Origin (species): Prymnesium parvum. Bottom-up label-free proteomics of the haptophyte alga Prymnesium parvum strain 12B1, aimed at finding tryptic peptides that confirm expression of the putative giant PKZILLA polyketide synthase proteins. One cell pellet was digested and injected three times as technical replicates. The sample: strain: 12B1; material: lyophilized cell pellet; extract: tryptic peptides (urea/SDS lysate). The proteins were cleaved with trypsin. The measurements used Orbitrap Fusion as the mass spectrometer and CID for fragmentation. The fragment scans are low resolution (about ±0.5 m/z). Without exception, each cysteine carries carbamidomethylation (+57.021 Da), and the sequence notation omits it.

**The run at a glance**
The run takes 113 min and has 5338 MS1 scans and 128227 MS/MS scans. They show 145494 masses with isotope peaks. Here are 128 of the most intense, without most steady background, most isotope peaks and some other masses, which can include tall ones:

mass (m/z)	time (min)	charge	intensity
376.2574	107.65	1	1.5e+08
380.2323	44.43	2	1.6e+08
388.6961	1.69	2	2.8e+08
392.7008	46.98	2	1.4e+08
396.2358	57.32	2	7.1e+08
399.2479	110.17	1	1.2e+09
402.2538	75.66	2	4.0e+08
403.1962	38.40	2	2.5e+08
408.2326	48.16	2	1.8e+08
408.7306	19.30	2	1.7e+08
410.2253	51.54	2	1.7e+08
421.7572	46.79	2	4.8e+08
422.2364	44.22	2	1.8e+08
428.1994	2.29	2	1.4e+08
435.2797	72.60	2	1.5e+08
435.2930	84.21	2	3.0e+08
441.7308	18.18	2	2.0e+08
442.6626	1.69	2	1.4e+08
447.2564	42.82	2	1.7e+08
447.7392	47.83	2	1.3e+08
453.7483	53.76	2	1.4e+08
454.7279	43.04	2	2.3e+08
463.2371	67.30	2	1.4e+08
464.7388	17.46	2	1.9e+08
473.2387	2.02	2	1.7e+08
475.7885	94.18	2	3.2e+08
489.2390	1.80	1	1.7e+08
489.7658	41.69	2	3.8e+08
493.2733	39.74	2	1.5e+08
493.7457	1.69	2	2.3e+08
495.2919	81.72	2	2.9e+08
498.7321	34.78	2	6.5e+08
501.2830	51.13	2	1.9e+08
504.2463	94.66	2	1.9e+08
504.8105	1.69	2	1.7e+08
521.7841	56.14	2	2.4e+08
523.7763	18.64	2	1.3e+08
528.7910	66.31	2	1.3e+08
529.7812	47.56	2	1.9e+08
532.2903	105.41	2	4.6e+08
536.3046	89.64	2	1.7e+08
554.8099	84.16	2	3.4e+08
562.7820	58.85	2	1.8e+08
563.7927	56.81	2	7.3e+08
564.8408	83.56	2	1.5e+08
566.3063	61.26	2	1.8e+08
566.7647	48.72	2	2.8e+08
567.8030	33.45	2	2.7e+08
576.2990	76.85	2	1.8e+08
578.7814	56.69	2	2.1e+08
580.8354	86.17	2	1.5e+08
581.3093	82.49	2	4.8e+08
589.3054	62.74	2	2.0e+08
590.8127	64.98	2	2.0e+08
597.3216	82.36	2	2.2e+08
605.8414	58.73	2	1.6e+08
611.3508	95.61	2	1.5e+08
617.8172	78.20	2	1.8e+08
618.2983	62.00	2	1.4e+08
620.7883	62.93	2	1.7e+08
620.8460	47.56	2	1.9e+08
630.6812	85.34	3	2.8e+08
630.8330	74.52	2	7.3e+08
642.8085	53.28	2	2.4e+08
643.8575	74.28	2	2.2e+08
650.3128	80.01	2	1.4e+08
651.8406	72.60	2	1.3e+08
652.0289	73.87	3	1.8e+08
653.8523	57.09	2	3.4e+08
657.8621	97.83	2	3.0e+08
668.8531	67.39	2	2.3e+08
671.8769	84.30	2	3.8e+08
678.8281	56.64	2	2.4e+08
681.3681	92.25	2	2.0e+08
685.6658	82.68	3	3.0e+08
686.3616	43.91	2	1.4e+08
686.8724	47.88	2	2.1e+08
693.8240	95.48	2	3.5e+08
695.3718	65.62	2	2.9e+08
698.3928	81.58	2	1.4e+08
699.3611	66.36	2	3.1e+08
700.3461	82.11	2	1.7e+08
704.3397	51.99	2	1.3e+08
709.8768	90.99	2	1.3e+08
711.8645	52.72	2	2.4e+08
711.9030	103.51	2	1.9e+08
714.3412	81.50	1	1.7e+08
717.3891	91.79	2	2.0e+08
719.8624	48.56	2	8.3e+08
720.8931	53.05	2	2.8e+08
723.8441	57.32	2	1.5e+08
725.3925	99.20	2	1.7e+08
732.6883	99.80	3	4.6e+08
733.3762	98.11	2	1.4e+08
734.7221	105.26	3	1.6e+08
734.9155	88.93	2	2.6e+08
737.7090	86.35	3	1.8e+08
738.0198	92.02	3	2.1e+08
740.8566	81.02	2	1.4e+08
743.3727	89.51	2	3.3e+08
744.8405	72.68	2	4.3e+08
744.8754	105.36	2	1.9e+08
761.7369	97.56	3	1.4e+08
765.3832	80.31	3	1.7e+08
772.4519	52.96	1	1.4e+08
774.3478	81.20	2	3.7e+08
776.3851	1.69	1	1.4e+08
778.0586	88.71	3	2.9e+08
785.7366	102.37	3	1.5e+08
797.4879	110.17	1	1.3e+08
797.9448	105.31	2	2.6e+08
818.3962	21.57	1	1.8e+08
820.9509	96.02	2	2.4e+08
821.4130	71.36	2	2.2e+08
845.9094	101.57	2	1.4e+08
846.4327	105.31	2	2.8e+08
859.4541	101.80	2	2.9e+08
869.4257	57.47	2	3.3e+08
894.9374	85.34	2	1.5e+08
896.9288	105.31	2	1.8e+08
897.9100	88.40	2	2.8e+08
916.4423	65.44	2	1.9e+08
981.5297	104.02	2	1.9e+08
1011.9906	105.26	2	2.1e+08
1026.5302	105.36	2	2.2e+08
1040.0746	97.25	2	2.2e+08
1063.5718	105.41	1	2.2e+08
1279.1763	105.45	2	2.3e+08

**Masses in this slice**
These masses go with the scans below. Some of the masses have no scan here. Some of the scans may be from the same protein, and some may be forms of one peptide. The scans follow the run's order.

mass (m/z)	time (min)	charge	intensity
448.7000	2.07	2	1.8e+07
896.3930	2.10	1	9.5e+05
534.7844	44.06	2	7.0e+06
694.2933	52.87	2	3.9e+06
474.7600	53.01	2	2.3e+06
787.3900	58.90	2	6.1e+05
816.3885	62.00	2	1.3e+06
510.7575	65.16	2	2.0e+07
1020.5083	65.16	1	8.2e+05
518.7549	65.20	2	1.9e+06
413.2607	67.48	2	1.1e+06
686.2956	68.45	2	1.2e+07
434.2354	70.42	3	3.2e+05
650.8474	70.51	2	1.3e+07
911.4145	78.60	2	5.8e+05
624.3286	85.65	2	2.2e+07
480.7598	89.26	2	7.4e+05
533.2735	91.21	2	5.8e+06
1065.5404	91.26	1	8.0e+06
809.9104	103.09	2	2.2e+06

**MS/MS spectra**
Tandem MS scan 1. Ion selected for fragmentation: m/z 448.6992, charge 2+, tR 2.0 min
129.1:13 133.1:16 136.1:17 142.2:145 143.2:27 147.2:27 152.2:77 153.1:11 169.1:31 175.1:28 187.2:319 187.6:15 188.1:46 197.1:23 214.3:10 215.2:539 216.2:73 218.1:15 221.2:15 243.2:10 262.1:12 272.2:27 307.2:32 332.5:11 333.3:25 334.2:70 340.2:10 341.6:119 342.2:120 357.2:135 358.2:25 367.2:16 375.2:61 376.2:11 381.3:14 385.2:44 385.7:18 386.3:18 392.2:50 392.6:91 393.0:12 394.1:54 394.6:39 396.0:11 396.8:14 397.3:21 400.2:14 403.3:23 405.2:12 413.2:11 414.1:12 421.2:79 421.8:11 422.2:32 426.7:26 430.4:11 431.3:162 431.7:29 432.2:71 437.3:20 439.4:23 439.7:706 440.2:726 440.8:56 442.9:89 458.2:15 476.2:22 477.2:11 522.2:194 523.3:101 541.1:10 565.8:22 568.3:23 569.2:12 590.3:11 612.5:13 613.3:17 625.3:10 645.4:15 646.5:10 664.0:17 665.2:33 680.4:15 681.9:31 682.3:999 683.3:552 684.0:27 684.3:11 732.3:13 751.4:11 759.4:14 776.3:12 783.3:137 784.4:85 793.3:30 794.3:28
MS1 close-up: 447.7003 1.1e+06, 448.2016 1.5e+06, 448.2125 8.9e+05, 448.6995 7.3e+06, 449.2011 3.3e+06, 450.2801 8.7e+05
Call: LTCTNCK (confidence 0.99)
Protein: NADH-cytochrome b5 reductase (AB1Y20_020455, A0AB34JY16)
Fragment annotation:
* 682.3 = y5
* 439.7 = precursor-H2O++
* 683.3 = y5 iso1
* 215.2 = b2
* 187.2 = a2
* 522.2 = y4
* 783.3 = y6
* 357.2 = b3-H2O
* 341.6 = y5++
* 392.6 = y6++
* 784.4 = y6 iso1
* 421.2 = y3
* 375.2 = b3
* 307.2 = y2
* 147.2 = y1
* 358.2 = b3-H2O iso1
* 403.3 = y3-H2O
* 197.1 = b2-H2O
* 476.2 = b4
* 376.2 = b3 iso1

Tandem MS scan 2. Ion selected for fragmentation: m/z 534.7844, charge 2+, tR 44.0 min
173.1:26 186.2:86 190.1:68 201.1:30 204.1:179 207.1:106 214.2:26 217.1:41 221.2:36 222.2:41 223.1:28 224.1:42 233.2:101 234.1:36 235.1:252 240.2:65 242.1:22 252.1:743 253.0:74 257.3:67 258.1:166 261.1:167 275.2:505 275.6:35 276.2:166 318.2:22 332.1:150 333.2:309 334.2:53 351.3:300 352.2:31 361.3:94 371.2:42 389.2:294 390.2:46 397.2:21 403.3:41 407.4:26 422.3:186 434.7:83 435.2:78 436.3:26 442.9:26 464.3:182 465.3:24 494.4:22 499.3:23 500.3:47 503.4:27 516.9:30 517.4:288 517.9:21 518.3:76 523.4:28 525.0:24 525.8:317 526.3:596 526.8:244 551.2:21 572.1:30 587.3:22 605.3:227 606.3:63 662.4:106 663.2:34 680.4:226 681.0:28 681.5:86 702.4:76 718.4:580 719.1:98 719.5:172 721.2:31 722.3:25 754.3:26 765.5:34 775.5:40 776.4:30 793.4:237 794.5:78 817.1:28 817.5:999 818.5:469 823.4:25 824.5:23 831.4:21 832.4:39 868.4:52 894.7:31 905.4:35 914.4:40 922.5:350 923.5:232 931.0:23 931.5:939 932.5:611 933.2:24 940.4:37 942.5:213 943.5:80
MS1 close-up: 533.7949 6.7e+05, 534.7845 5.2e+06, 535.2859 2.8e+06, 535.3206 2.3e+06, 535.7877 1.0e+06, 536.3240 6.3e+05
Call: HNVLSEIEK (confidence 0.99)
Protein: Enoyl reductase (ER) domain-containing protein (AB1Y20_020016, A0AB34JWU6)
Fragment annotation:
* 817.5 = y7
* 931.5 = y8
* 252.1 = b2
* 932.5 = y8 iso1
* 718.4 = y6
* 818.5 = y7 iso1
* 922.5 = b8
* 525.8 = precursor-H2O++
* 333.2 = b3-H2O
* 351.3 = b3
* 389.2 = y3
* 235.1 = b2-NH3
* 793.4 = b7
* 923.5 = b8 iso1
* 605.3 = y5
* 680.4 = b6
* 464.3 = b4
* 258.1 = y2-H2O
* 276.2 = y2
* 662.4 = b6-H2O
* 794.5 = b7 iso1
* 606.3 = y5 iso1
* 500.3 = y4-H2O
* 390.2 = y3 iso1
* 224.1 = a2
* 775.5 = b7-H2O
* 663.2 = b6-H2O iso1
* 352.2 = b3 iso1
* 523.4 = a5
* 465.3 = b4 iso1
* 587.3 = y5-H2O

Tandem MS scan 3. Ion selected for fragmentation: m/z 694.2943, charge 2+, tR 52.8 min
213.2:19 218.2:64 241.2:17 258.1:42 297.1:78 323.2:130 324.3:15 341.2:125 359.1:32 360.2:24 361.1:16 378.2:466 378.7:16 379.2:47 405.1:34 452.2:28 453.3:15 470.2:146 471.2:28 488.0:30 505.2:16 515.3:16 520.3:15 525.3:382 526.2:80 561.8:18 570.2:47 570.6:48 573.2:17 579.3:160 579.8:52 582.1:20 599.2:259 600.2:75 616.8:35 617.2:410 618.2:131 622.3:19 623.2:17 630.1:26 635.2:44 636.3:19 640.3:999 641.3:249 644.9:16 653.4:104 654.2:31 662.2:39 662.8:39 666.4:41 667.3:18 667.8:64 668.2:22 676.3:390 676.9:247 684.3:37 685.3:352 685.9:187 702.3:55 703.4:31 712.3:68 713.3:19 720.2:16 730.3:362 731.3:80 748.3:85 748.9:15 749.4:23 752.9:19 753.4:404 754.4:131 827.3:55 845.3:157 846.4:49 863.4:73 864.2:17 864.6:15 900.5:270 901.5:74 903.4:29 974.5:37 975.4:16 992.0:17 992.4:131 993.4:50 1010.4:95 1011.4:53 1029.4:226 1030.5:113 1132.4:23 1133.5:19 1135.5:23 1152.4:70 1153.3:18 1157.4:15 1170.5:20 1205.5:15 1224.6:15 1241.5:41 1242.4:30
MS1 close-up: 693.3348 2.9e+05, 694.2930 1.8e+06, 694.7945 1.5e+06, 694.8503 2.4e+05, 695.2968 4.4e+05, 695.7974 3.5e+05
Call: ETQEM[Oxidation]IDFCAK (confidence 0.99)
Protein: Enoyl reductase (ER) domain-containing protein (AB1Y20_020016, A0AB34JWU6)
Fragment annotation:
* 640.3 = y5
* 378.2 = y3
* 617.2 = b5-H2O
* 753.4 = y6
* 525.3 = y4
* 730.3 = b6-H2O
* 685.3 = precursor-H2O++
* 900.5 = y7
* 641.3 = y5 iso1
* 1029.4 = y8
* 579.3 = y9++
* 845.3 = b7-H2O
* 470.2 = b4-H2O
* 754.4 = y6 iso1
* 992.4 = b8-H2O
* 341.2 = b3-H2O
* 1030.5 = y8 iso1
* 1010.4 = b8
* 748.3 = b6
* 526.2 = y4 iso1
* 901.5 = y7 iso1
* 863.4 = b7
* 1152.4 = b9-H2O
* 218.2 = y2
* 635.2 = b5
* 359.1 = b3
* 1170.5 = b9
* 636.3 = b5 iso1
* 1153.3 = b9-H2O iso1
* 864.2 = b7 iso1

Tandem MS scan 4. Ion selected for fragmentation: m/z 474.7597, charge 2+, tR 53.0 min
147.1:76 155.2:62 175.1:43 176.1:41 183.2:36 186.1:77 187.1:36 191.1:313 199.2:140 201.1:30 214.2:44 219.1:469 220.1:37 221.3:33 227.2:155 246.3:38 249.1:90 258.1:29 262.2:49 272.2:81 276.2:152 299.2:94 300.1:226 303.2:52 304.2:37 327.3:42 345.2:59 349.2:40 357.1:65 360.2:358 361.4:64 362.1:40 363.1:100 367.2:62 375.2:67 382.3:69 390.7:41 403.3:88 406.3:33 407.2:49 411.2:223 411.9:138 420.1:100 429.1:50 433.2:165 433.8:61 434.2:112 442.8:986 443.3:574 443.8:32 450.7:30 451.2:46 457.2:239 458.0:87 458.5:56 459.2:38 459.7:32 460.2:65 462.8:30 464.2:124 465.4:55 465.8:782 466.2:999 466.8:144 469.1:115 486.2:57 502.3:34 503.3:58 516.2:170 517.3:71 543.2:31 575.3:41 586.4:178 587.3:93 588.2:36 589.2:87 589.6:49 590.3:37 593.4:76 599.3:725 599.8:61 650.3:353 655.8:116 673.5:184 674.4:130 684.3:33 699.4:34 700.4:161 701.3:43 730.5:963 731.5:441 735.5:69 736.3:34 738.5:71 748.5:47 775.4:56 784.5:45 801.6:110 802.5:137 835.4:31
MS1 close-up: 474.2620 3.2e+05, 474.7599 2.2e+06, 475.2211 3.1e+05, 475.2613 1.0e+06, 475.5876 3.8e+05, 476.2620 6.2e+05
Call: M[Oxidation]AGSLIGGVK (confidence 0.99)
Protein: Enoyl reductase (ER) domain-containing protein (AB1Y20_020016, A0AB34JWU6)
Fragment annotation:
* 730.5 = y8
* 465.8 = precursor-H2O++
* 219.1 = b2
* 731.5 = y8 iso1
* 360.2 = y4
* 191.1 = a2
* 673.5 = y7
* 586.4 = y6
* 276.2 = b3
* 802.5 = b9
* 801.6 = y9
* 363.1 = b4
* 589.2 = b6
* 147.1 = y1
* 361.4 = y4 iso1
* 345.2 = b4-H2O
* 303.2 = y3
* 246.3 = y2
* 201.1 = b2-H2O
* 258.1 = b3-H2O

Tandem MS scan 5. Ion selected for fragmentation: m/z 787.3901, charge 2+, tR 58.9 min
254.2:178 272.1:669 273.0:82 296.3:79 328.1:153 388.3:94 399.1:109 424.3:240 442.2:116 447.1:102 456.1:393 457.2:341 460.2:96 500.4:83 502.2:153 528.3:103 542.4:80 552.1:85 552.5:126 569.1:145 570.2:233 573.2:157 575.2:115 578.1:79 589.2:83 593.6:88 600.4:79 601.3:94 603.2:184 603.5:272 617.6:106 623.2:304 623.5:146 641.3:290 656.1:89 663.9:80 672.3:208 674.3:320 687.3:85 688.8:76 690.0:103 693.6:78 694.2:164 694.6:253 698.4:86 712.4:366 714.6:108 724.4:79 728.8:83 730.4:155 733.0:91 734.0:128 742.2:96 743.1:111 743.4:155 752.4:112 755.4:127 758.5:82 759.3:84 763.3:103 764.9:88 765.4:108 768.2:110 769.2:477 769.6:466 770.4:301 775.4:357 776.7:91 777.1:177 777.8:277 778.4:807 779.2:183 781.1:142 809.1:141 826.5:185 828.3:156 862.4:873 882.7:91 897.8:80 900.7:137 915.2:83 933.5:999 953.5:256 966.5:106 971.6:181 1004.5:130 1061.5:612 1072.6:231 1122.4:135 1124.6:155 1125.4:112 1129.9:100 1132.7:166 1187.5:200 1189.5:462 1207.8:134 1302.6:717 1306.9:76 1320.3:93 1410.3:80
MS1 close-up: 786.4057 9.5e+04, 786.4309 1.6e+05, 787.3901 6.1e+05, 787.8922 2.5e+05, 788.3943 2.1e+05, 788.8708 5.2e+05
Call: ASLLGAGAASTATDDPR (confidence 0.99)
Protein: Rho GDP-dissociation inhibitor (AB1Y20_002617, A0AB34J9T0)
Fragment annotation:
* 933.5 = y9
* 862.4 = y8
* 778.4 = precursor-H2O++
* 1302.6 = y14
* 272.1 = y2 or b3
* 1061.5 = y11
* 1189.5 = y13
* 712.4 = b9
* 775.4 = y7
* 674.3 = y6
* 641.3 = b8
* 953.5 = b12-H2O
* 424.3 = b5-H2O
* 1072.6 = b13
* 1187.5 = b14
* 603.2 = y5
* 971.6 = b12
* 254.2 = b3-H2O or y2-H2O
* 502.2 = y4
* 1004.5 = y10
* 442.2 = b5
* 542.4 = a7

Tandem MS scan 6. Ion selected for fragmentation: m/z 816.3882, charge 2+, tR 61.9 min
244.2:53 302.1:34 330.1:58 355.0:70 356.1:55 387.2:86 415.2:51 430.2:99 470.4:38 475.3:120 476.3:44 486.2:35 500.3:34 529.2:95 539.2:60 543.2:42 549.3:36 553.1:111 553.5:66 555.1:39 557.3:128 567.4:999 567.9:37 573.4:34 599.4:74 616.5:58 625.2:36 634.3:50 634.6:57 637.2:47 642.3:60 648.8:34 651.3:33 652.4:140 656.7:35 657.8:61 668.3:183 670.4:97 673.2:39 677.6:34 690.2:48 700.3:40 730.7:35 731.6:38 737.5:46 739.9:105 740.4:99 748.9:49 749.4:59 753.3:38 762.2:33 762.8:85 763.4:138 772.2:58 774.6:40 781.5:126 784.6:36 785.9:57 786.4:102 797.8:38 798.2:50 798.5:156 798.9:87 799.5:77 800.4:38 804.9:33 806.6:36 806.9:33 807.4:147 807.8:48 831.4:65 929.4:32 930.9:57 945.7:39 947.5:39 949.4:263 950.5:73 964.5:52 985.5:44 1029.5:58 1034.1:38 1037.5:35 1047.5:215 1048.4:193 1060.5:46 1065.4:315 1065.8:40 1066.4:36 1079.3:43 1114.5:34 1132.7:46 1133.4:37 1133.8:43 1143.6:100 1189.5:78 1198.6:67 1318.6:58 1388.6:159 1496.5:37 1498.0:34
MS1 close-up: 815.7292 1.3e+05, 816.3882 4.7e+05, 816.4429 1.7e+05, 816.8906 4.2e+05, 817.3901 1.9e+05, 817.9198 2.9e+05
Call: LTVEEDNYTPPEPK (confidence 0.99)
Protein: Rho GDP-dissociation inhibitor (AB1Y20_002617, A0AB34J9T0)
Fragment annotation:
* 567.4 = y5
* 1065.4 = b9
* 1047.5 = b9-H2O
* 668.3 = y6
* 1388.6 = b12
* 807.4 = precursor-H2O++
* 1189.5 = y10
* 831.4 = y7
* 1318.6 = y11
* 244.2 = y2
* 964.5 = b8
* 415.2 = a4
* 1060.5 = y9
* 947.5 = b8-NH3
* 470.4 = y4
* 549.3 = y5-H2O

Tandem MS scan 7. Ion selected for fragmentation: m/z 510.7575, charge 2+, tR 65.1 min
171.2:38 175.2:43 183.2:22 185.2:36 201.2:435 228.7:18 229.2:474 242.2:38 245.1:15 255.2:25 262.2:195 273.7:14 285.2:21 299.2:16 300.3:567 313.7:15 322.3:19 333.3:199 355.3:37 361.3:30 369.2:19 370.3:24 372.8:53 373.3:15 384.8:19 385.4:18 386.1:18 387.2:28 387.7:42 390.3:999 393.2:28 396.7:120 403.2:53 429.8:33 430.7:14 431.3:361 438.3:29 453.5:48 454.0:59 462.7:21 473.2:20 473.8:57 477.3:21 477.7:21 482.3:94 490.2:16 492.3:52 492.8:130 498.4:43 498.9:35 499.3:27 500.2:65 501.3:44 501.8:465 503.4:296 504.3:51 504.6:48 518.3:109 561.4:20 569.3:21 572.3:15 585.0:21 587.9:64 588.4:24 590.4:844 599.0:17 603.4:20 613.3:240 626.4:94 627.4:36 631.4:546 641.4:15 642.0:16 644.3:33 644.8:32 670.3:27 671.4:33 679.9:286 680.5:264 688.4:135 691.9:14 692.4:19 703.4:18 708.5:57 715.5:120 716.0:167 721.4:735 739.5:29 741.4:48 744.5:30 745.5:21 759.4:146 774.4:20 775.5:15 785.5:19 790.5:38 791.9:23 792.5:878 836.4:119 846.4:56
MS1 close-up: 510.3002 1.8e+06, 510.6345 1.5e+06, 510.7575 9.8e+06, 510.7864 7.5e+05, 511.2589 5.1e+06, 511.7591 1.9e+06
Call: DLAMSLGASR (confidence 0.99)
Protein: Enoyl reductase (ER) domain-containing protein (AB1Y20_020016, A0AB34JWU6)
Fragment annotation:
* 390.3 = y4
* 792.5 = y8
* 590.4 = y6
* 721.4 = y7
* 300.3 = b3
* 631.4 = b6
* 229.2 = b2
* 501.8 = precursor-H2O++
* 201.2 = a2
* 431.3 = b4
* 503.4 = y5
* 613.3 = b6-H2O
* 333.3 = y3
* 262.2 = y2
* 759.4 = b8
* 688.4 = b7
* 396.7 = y8++
* 518.3 = b5
* 500.2 = b5-H2O
* 846.4 = b9
* 403.2 = a4
* 504.3 = y5 iso1
* 741.4 = b8-H2O
* 175.2 = y1
* 670.3 = b7-H2O
* 774.4 = y8-H2O

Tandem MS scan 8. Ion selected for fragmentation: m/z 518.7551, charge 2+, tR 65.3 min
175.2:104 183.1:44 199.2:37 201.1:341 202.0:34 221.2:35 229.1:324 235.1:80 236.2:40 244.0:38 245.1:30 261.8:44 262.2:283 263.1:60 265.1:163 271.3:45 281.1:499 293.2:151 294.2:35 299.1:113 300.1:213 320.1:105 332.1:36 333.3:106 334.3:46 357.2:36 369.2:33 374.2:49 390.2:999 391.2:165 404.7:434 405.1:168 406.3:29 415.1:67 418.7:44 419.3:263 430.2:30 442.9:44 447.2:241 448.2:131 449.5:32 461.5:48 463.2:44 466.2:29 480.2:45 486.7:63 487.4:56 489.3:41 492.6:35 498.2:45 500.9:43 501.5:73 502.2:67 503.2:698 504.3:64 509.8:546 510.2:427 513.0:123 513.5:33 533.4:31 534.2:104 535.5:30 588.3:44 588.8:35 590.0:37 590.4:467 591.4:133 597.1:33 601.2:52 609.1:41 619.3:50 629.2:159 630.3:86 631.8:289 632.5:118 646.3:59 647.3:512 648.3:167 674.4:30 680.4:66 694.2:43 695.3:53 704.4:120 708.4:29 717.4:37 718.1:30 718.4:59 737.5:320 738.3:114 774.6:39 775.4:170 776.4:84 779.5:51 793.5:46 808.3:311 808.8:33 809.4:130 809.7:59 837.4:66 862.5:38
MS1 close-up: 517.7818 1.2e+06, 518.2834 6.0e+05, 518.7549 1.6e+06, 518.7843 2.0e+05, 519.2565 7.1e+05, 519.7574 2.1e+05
Against scan 7, this peptide measures about 16.00 Da heavier. Recurring here: scan 7's b2, b3, y1, y2, y3, y4, y5 and y6. Shifted by that mass: that scan's b4 to 447.2, b5 to 534.2, b6 to 647.3, b7 to 704.4, b8 to 775.4.
Call: DLAM[Oxidation]SLGASR (confidence 0.99)
Protein: Enoyl reductase (ER) domain-containing protein (AB1Y20_020016, A0AB34JWU6)
Fragment annotation:
* 390.2 = y4
* 503.2 = y5
* 509.8 = precursor-H2O++
* 647.3 = b6
* 590.4 = y6
* 404.7 = y8++
* 201.1 = a2
* 229.1 = b2
* 737.5 = y7
* 808.3 = y8
* 262.2 = y2
* 419.3 = a4
* 447.2 = b4
* 300.1 = b3
* 775.4 = b8
* 648.3 = b6 iso1
* 391.2 = y4 iso1
* 629.2 = b6-H2O
* 591.4 = y6 iso1
* 704.4 = b7
* 738.3 = y7 iso1
* 333.3 = y3
* 175.2 = y1
* 534.2 = b5
* 630.3 = b6-H2O iso1
* 776.4 = b8 iso1
* 504.3 = y5 iso1
* 862.5 = b9

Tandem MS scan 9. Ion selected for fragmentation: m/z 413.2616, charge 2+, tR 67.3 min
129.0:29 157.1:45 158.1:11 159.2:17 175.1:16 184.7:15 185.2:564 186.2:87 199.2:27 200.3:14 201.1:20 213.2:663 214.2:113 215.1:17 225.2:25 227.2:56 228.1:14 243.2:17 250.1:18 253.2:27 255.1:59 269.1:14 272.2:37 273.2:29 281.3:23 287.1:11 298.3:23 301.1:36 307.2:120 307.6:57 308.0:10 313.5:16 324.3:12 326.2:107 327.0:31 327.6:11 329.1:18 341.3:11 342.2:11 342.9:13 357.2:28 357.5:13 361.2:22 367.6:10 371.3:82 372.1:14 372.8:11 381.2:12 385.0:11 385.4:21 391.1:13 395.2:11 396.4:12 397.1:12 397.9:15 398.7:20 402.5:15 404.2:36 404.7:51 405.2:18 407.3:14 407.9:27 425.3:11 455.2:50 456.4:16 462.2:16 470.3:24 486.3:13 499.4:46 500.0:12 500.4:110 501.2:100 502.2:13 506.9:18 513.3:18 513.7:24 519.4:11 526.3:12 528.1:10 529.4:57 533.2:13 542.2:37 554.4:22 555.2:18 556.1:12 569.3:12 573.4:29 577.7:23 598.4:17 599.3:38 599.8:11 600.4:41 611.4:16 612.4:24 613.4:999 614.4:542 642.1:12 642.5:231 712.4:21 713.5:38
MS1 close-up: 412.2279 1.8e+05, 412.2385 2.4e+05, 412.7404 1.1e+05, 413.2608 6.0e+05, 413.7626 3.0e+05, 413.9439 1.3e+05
Call: VLLEVPR (confidence 0.98)
Protein: Mannosyltransferase (AB1Y20_001321, A0AB34KC79)
Fragment annotation:
* 613.4 = y5
* 213.2 = b2
* 185.2 = a2
* 307.2 = y5++
* 500.4 = y4
* 326.2 = b3
* 371.3 = y3
* 255.1 = y2-NH3
* 455.2 = b4
* 157.1 = y1-H2O
* 272.2 = y2
* 298.3 = a3
* 554.4 = b5
* 456.4 = b4 iso1
* 372.1 = y3 iso1

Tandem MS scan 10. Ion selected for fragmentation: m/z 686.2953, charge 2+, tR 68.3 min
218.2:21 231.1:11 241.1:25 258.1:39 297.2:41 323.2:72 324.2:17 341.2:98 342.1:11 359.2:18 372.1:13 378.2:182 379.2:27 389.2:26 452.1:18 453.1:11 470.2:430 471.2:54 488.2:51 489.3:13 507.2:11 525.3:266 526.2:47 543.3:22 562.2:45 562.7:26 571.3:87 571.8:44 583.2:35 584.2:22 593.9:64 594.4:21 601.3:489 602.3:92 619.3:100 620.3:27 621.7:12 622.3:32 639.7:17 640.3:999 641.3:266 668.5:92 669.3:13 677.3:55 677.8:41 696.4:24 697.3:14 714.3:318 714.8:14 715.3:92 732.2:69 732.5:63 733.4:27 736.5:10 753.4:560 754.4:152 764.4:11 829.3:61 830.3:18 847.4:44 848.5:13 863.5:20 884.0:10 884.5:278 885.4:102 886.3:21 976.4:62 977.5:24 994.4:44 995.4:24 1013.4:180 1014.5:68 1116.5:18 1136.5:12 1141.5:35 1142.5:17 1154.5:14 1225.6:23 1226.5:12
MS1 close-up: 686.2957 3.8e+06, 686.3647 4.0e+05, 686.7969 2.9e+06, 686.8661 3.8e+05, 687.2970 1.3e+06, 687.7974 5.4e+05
Relative to scan 3, this peptide measures about 16.00 Da lighter. The peaks in common include scan 3's y2, y3, y4, y5 and y6. Shifted by that mass: scan 3's b5 to 619.3, b6 to 732.5, b7 to 847.4, b8 to 994.4, b9 to 1154.5.
Call: ETQEMIDFCAK (confidence 0.99)
Protein: Enoyl reductase (ER) domain-containing protein (AB1Y20_020016, A0AB34JWU6)
Fragment annotation:
* 640.3 = y5
* 753.4 = y6
* 601.3 = b5-H2O
* 470.2 = b4-H2O
* 714.3 = b6-H2O
* 884.5 = y7
* 525.3 = y4
* 641.3 = y5 iso1
* 378.2 = y3
* 1013.4 = y8
* 754.4 = y6 iso1
* 885.4 = y7 iso1
* 619.3 = b5
* 341.2 = b3-H2O
* 602.3 = b5-H2O iso1
* 571.3 = y9++
* 1014.5 = y8 iso1
* 732.5 = b6
* 976.4 = b8-H2O
* 829.3 = b7-H2O
* 488.2 = b4
* 526.2 = y4 iso1
* 847.4 = b7
* 994.4 = b8
* 1141.5 = y9
* 622.3 = y5-H2O
* 379.2 = y3 iso1
* 733.4 = b6 iso1
* 620.3 = b5 iso1
* 995.4 = b8 iso1
* 218.2 = y2
* 1142.5 = y9 iso1
* 1154.5 = b9
* 489.3 = b4 iso1
* 848.5 = b7 iso1

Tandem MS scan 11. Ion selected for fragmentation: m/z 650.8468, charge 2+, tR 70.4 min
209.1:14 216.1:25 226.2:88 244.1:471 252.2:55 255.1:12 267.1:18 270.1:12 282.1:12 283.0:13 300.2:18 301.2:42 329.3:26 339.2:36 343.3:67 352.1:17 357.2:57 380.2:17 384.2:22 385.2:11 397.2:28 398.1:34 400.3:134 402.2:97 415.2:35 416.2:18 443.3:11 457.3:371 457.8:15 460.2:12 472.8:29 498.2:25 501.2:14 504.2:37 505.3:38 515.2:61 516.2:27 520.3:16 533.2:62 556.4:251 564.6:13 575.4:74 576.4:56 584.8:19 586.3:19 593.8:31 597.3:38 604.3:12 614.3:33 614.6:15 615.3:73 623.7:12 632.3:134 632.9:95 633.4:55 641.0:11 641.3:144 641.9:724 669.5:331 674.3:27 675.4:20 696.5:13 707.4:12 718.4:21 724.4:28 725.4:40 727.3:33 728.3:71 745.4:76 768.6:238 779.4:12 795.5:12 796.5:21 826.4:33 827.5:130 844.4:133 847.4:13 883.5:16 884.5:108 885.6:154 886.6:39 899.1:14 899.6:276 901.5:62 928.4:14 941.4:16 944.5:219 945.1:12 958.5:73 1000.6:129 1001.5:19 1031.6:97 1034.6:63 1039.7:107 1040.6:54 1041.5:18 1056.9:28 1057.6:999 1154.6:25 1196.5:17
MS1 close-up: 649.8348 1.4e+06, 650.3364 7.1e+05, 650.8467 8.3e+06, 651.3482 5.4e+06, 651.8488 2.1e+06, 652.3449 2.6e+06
Call: NEGTMVLVGGVPK (confidence 0.99)
Protein: Enoyl reductase (ER) domain-containing protein (AB1Y20_020016, A0AB34JWU6)
Fragment annotation:
* 1057.6 = y11 or b11
* 641.9 = precursor-H2O++
* 244.1 = b2 or y2
* 457.3 = y5
* 669.5 = y7
* 899.6 = y9
* 556.4 = y6
* 768.6 = y8
* 632.3 = b6
* 400.3 = y4
* 844.4 = b8
* 827.5 = b8-NH3
* 1000.6 = y10
* 884.5 = b9-NH3
* 1039.7 = y11-H2O or b11-H2O
* 402.2 = b4
* 226.2 = y2-H2O or b2-H2O
* 745.4 = b7
* 615.3 = b6-NH3
* 958.5 = b10
* 728.3 = b7-NH3
* 343.3 = y3
* 533.2 = b5
* 901.5 = b9
* 515.2 = b5-H2O
* 301.2 = b3
* 505.3 = a5
* 826.4 = b8-H2O
* 614.3 = b6-H2O
* 727.3 = b7-H2O
* 593.8 = y12++
* 216.1 = a2
* 1154.6 = b12
* 384.2 = b4-H2O
* 1001.5 = y10 iso1

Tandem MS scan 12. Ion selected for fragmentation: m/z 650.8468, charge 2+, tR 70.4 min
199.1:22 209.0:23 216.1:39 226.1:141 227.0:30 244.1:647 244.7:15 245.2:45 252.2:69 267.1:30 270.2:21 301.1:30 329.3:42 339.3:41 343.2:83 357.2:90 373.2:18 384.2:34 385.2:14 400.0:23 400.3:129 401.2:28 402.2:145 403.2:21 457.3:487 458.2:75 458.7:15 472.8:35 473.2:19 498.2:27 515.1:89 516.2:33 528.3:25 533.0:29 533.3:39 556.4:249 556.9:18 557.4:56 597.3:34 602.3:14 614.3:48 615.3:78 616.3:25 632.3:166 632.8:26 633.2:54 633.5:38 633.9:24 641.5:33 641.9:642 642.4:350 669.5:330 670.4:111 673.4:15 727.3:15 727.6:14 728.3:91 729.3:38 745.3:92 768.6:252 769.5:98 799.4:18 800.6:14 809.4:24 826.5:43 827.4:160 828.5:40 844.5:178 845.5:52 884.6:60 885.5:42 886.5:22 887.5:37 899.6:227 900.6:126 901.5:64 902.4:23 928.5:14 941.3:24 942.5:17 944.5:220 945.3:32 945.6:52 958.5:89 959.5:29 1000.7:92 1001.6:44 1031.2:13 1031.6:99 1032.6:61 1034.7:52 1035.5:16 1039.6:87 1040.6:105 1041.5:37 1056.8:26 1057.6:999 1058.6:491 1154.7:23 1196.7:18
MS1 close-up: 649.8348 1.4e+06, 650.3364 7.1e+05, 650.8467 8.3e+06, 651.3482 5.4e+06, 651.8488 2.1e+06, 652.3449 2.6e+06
The same precursor as scan 11 and at about the same time. Shared peaks include scan 11's y3, y4, y5, y6, y7, y8, y9 and y10.
Call: NEGTMVLVGGVPK (confidence 0.99)
Protein: Enoyl reductase (ER) domain-containing protein (AB1Y20_020016, A0AB34JWU6)
Fragment annotation:
* 1057.6 = y11
* 244.1 = y2 or b2
* 641.9 = precursor-H2O++
* 1058.6 = y11 iso1
* 457.3 = y5
* 669.5 = y7
* 768.6 = y8
* 556.4 = y6
* 899.6 = y9
* 844.5 = b8
* 632.3 = b6
* 827.4 = b8-NH3
* 402.2 = b4
* 226.1 = b2-H2O or y2-H2O
* 400.3 = y4
* 900.6 = y9 iso1
* 670.4 = y7 iso1
* 1040.6 = b11-NH3 or y11-NH3
* 769.5 = y8 iso1
* 745.3 = b7
* 1000.7 = y10
* 728.3 = b7-NH3
* 958.5 = b10
* 515.1 = b5-H2O
* 1039.6 = y11-H2O
* 343.2 = y3
* 615.3 = b6-NH3
* 458.2 = y5 iso1
* 901.5 = b9
* 845.5 = b8 iso1
* 614.3 = b6-H2O
* 1001.6 = y10 iso1
* 826.5 = b8-H2O
* 828.5 = b8-NH3 iso1
* 533.3 = b5
* 216.1 = a2
* 729.3 = b7-NH3 iso1
* 384.2 = b4-H2O
* 301.1 = b3
* 959.5 = b10 iso1
* 401.2 = y4 iso1
* 616.3 = b6-NH3 iso1
* 902.4 = b9 iso1
* 1154.7 = b12
* 403.2 = b4 iso1

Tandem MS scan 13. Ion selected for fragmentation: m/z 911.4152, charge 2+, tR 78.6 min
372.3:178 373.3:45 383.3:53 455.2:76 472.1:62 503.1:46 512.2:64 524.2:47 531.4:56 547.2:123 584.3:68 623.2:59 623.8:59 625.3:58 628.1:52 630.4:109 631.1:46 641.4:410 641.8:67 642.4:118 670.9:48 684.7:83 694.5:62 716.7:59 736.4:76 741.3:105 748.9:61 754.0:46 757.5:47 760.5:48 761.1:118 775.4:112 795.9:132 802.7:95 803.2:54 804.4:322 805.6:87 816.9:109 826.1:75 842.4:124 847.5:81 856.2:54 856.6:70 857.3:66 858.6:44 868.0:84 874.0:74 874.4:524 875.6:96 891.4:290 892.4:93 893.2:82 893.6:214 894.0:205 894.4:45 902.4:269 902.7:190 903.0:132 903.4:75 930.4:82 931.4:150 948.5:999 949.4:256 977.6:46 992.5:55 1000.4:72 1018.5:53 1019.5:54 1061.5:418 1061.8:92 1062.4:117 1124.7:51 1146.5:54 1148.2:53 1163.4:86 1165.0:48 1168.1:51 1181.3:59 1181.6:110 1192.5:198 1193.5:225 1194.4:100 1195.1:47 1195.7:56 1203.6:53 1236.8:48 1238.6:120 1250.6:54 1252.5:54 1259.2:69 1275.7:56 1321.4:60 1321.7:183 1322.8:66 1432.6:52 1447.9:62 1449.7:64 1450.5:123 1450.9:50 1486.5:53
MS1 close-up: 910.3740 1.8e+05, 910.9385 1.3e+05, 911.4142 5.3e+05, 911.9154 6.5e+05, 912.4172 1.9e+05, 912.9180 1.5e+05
Call: VDSAQEMLGSYGPDPQK (confidence 0.99)
Protein: Rho GDP-dissociation inhibitor (AB1Y20_002617, A0AB34J9T0)
Fragment annotation:
* 948.5 = y9
* 874.4 = b8
* 1061.5 = y10
* 641.4 = y6
* 804.4 = y7
* 891.4 = y8
* 902.4 = precursor-H2O++
* 949.4 = y9 iso1
* 1192.5 = y11
* 1321.7 = y12
* 372.3 = y3
* 931.4 = b9
* 1450.5 = b14
* 1238.6 = b12
* 761.1 = y14++
* 1181.6 = b11
* 630.4 = b6
* 875.6 = b8 iso1
* 892.4 = y8 iso1
* 805.6 = y7 iso1
* 930.4 = y9-H2O
* 584.3 = y5
* 1322.8 = y12 iso1
* 1449.7 = y13
* 531.4 = y10++
* 1018.5 = b10

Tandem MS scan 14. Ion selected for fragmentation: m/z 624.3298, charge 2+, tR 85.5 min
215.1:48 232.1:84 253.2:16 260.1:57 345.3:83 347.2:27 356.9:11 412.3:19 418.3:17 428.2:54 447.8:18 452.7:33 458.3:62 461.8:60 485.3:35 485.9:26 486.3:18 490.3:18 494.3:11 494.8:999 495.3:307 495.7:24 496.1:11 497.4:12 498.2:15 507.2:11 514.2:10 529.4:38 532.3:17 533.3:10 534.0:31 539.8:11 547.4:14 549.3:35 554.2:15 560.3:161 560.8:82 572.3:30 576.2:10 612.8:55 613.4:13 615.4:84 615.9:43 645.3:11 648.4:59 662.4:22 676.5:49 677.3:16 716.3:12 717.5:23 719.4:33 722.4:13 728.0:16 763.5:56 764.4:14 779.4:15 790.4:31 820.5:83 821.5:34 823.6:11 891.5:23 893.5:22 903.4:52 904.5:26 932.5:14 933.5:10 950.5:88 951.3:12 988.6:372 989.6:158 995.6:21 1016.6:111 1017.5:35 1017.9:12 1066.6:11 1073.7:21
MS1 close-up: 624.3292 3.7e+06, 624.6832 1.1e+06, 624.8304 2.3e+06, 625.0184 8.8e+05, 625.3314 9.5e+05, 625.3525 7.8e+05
Call: GAMPAGSFALIGR (confidence 0.99)
Protein: Enoyl reductase (ER) domain-containing protein (AB1Y20_020016, A0AB34JWU6)
Fragment annotation:
* 494.8 = y10++
* 988.6 = y10
* 560.3 = y11++
* 989.6 = y10 iso1
* 1016.6 = b11
* 615.4 = precursor-H2O++
* 232.1 = y2 or a3
* 345.3 = y3
* 820.5 = y8
* 458.3 = y4
* 260.1 = b3
* 763.5 = y7
* 428.2 = b5
* 903.4 = b10
* 676.5 = y6
* 215.1 = y2-NH3
* 529.4 = y5
* 1017.5 = b11 iso1
* 485.3 = b6
* 821.5 = y8 iso1
* 719.4 = b8
* 790.4 = b9
* 572.3 = b7
* 904.5 = b10 iso1
* 891.5 = y9
* 1073.7 = b12
* 677.3 = y6 iso1
* 764.4 = y7 iso1

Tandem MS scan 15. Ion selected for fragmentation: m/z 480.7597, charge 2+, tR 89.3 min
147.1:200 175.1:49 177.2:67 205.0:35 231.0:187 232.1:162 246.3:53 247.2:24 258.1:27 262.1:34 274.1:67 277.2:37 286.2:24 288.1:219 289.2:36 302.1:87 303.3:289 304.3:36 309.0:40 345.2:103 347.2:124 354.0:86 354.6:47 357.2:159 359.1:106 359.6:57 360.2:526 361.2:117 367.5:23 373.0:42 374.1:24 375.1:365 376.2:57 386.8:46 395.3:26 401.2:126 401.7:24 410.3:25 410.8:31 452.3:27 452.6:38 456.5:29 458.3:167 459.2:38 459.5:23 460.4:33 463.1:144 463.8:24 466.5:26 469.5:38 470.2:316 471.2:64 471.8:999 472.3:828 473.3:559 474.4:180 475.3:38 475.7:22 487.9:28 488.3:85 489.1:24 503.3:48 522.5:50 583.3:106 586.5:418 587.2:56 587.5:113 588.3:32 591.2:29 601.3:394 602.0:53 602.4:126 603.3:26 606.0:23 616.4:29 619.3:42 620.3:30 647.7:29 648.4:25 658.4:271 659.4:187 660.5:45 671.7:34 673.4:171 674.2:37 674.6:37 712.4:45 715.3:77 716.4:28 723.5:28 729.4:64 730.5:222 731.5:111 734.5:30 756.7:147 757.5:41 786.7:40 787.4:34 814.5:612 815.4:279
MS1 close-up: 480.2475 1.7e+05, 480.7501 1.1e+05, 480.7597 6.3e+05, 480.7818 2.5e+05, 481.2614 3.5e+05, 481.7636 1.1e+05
Relative to scan 4, the neutral mass is about 12.00 Da heavier. The peaks in common include scan 4's y1, y3, y4, y6, y7 and y8. Moved by the same mass: scan 4's b2 to 231.0, b3 to 288.1, b4 to 375.1, b6 to 601.3, b9 to 814.5.
Call: [Formyl]-MAGSLIGGVK (confidence 0.90)
Protein: Enoyl reductase (ER) domain-containing protein (AB1Y20_020016, A0AB34JWU6)
Fragment annotation:
* 471.8 = precursor-H2O++
* 814.5 = b9
* 473.3 = y5
* 360.2 = y4
* 586.5 = y6
* 601.3 = b6
* 375.1 = b4
* 470.2 = b5-H2O
* 303.3 = y3
* 815.4 = b9 iso1
* 658.4 = b7
* 730.5 = y8
* 288.1 = b3
* 147.1 = y1
* 231.0 = b2
* 474.4 = y5 iso1
* 673.4 = y7
* 357.2 = b4-H2O
* 401.2 = y9++
* 347.2 = a4
* 361.2 = y4 iso1
* 731.5 = y8 iso1
* 583.3 = b6-H2O
* 488.3 = b5
* 715.3 = b8
* 471.2 = b5-H2O iso1
* 376.2 = b4 iso1
* 712.4 = y8-H2O
* 674.2 = y7 iso1
* 716.4 = b8 iso1
* 286.2 = y3-NH3
* 489.1 = b5 iso1

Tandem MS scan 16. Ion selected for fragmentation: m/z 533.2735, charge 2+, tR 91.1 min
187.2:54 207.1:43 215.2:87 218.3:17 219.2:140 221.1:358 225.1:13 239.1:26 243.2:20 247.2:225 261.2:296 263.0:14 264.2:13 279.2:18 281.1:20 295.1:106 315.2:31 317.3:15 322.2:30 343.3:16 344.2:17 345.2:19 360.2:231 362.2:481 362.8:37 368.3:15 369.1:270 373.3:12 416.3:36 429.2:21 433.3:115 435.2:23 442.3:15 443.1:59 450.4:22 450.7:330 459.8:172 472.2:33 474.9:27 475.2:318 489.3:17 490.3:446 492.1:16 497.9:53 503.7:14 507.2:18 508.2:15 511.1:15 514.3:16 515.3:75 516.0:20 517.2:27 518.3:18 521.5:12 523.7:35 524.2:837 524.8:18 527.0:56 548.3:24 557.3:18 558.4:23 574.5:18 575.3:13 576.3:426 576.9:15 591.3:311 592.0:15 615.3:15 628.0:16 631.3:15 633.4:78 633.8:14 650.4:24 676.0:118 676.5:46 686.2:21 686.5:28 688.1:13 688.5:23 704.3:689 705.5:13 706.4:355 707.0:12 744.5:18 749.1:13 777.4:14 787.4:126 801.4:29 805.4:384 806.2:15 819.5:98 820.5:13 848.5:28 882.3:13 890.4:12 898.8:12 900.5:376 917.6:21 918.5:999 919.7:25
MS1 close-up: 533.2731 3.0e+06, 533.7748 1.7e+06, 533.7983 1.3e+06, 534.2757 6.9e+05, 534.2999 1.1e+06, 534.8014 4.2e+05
Call: FVIDTGATLE (confidence 0.90) / VFIDTGATLE (confidence 0.05)
The peaks leave doubt about the order of one residue pair.
Protein: Enoyl reductase (ER) domain-containing protein (AB1Y20_020016, A0AB34JWU6)
Fragment annotation (first sequence):
* 918.5 = y9
* 524.2 = precursor-H2O++
* 704.3 = b7
* 362.2 = y3
* 490.3 = y5
* 576.3 = b5
* 805.4 = b8
* 900.5 = b9-H2O
* 706.4 = y7
* 475.2 = b4
* 591.3 = y6
* 261.2 = y2
* 360.2 = b3
* 247.2 = b2
* 219.2 = a2
* 787.4 = b8-H2O
* 433.3 = y4
* 819.5 = y8
* 633.4 = b6
* 416.3 = y4-NH3
* 472.2 = y5-H2O
* 801.4 = y8-H2O
* 919.7 = y9 iso1
* 548.3 = a5
* 558.4 = b5-H2O
* 243.2 = y2-H2O
* 806.2 = b8 iso1
* 820.5 = y8 iso1
* 705.5 = b7 iso1

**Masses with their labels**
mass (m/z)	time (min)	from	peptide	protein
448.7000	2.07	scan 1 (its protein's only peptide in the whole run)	LTCTNCK	NADH-cytochrome b5 reductase (A0AB34JY16) (rests on one peptide)
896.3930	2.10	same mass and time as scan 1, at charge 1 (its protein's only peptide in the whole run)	LTCTNCK	NADH-cytochrome b5 reductase (A0AB34JY16) (rests on one peptide)
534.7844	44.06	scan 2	HNVLSEIEK	Enoyl reductase (ER) domain-containing protein (A0AB34JWU6)
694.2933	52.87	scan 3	ETQEM[Oxidation]IDFCAK	Enoyl reductase (ER) domain-containing protein (A0AB34JWU6)
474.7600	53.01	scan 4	M[Oxidation]AGSLIGGVK	Enoyl reductase (ER) domain-containing protein (A0AB34JWU6)
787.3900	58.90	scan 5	ASLLGAGAASTATDDPR	Rho GDP-dissociation inhibitor (A0AB34J9T0)
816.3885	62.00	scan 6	LTVEEDNYTPPEPK	Rho GDP-dissociation inhibitor (A0AB34J9T0)
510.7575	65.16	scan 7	DLAMSLGASR	Enoyl reductase (ER) domain-containing protein (A0AB34JWU6)
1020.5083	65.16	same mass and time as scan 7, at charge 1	DLAMSLGASR	Enoyl reductase (ER) domain-containing protein (A0AB34JWU6)
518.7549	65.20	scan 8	DLAM[Oxidation]SLGASR	Enoyl reductase (ER) domain-containing protein (A0AB34JWU6)
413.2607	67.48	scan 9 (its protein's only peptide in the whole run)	VLLEVPR	Mannosyltransferase (A0AB34KC79) (rests on one peptide)
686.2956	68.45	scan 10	ETQEMIDFCAK	Enoyl reductase (ER) domain-containing protein (A0AB34JWU6)
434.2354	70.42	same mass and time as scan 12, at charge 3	NEGTMVLVGGVPK	Enoyl reductase (ER) domain-containing protein (A0AB34JWU6)
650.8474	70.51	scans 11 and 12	NEGTMVLVGGVPK	Enoyl reductase (ER) domain-containing protein (A0AB34JWU6)
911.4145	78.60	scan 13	VDSAQEMLGSYGPDPQK	Rho GDP-dissociation inhibitor (A0AB34J9T0)
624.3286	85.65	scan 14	GAMPAGSFALIGR	Enoyl reductase (ER) domain-containing protein (A0AB34JWU6)
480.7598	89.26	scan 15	[Formyl]-MAGSLIGGVK	Enoyl reductase (ER) domain-containing protein (A0AB34JWU6)
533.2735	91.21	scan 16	FVIDTGATLE	Enoyl reductase (ER) domain-containing protein (A0AB34JWU6)
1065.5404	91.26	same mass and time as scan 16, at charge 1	FVIDTGATLE	Enoyl reductase (ER) domain-containing protein (A0AB34JWU6)
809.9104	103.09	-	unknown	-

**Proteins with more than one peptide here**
- Scans 2, 3, 4, 7, 8, 10, 11, 12, 14, 15 and 16: 7 peptides of Enoyl reductase (ER) domain-containing protein (AB1Y20_020016, A0AB34JWU6). These scans cover residues 218-227, 266-291, 295-324 and 348-357 of its 357 residues.
- Scans 5, 6 and 13: 3 peptides of Rho GDP-dissociation inhibitor (AB1Y20_002617, A0AB34J9T0). These scans cover residues 14-27, 48-64 and 130-146 of its 198 residues.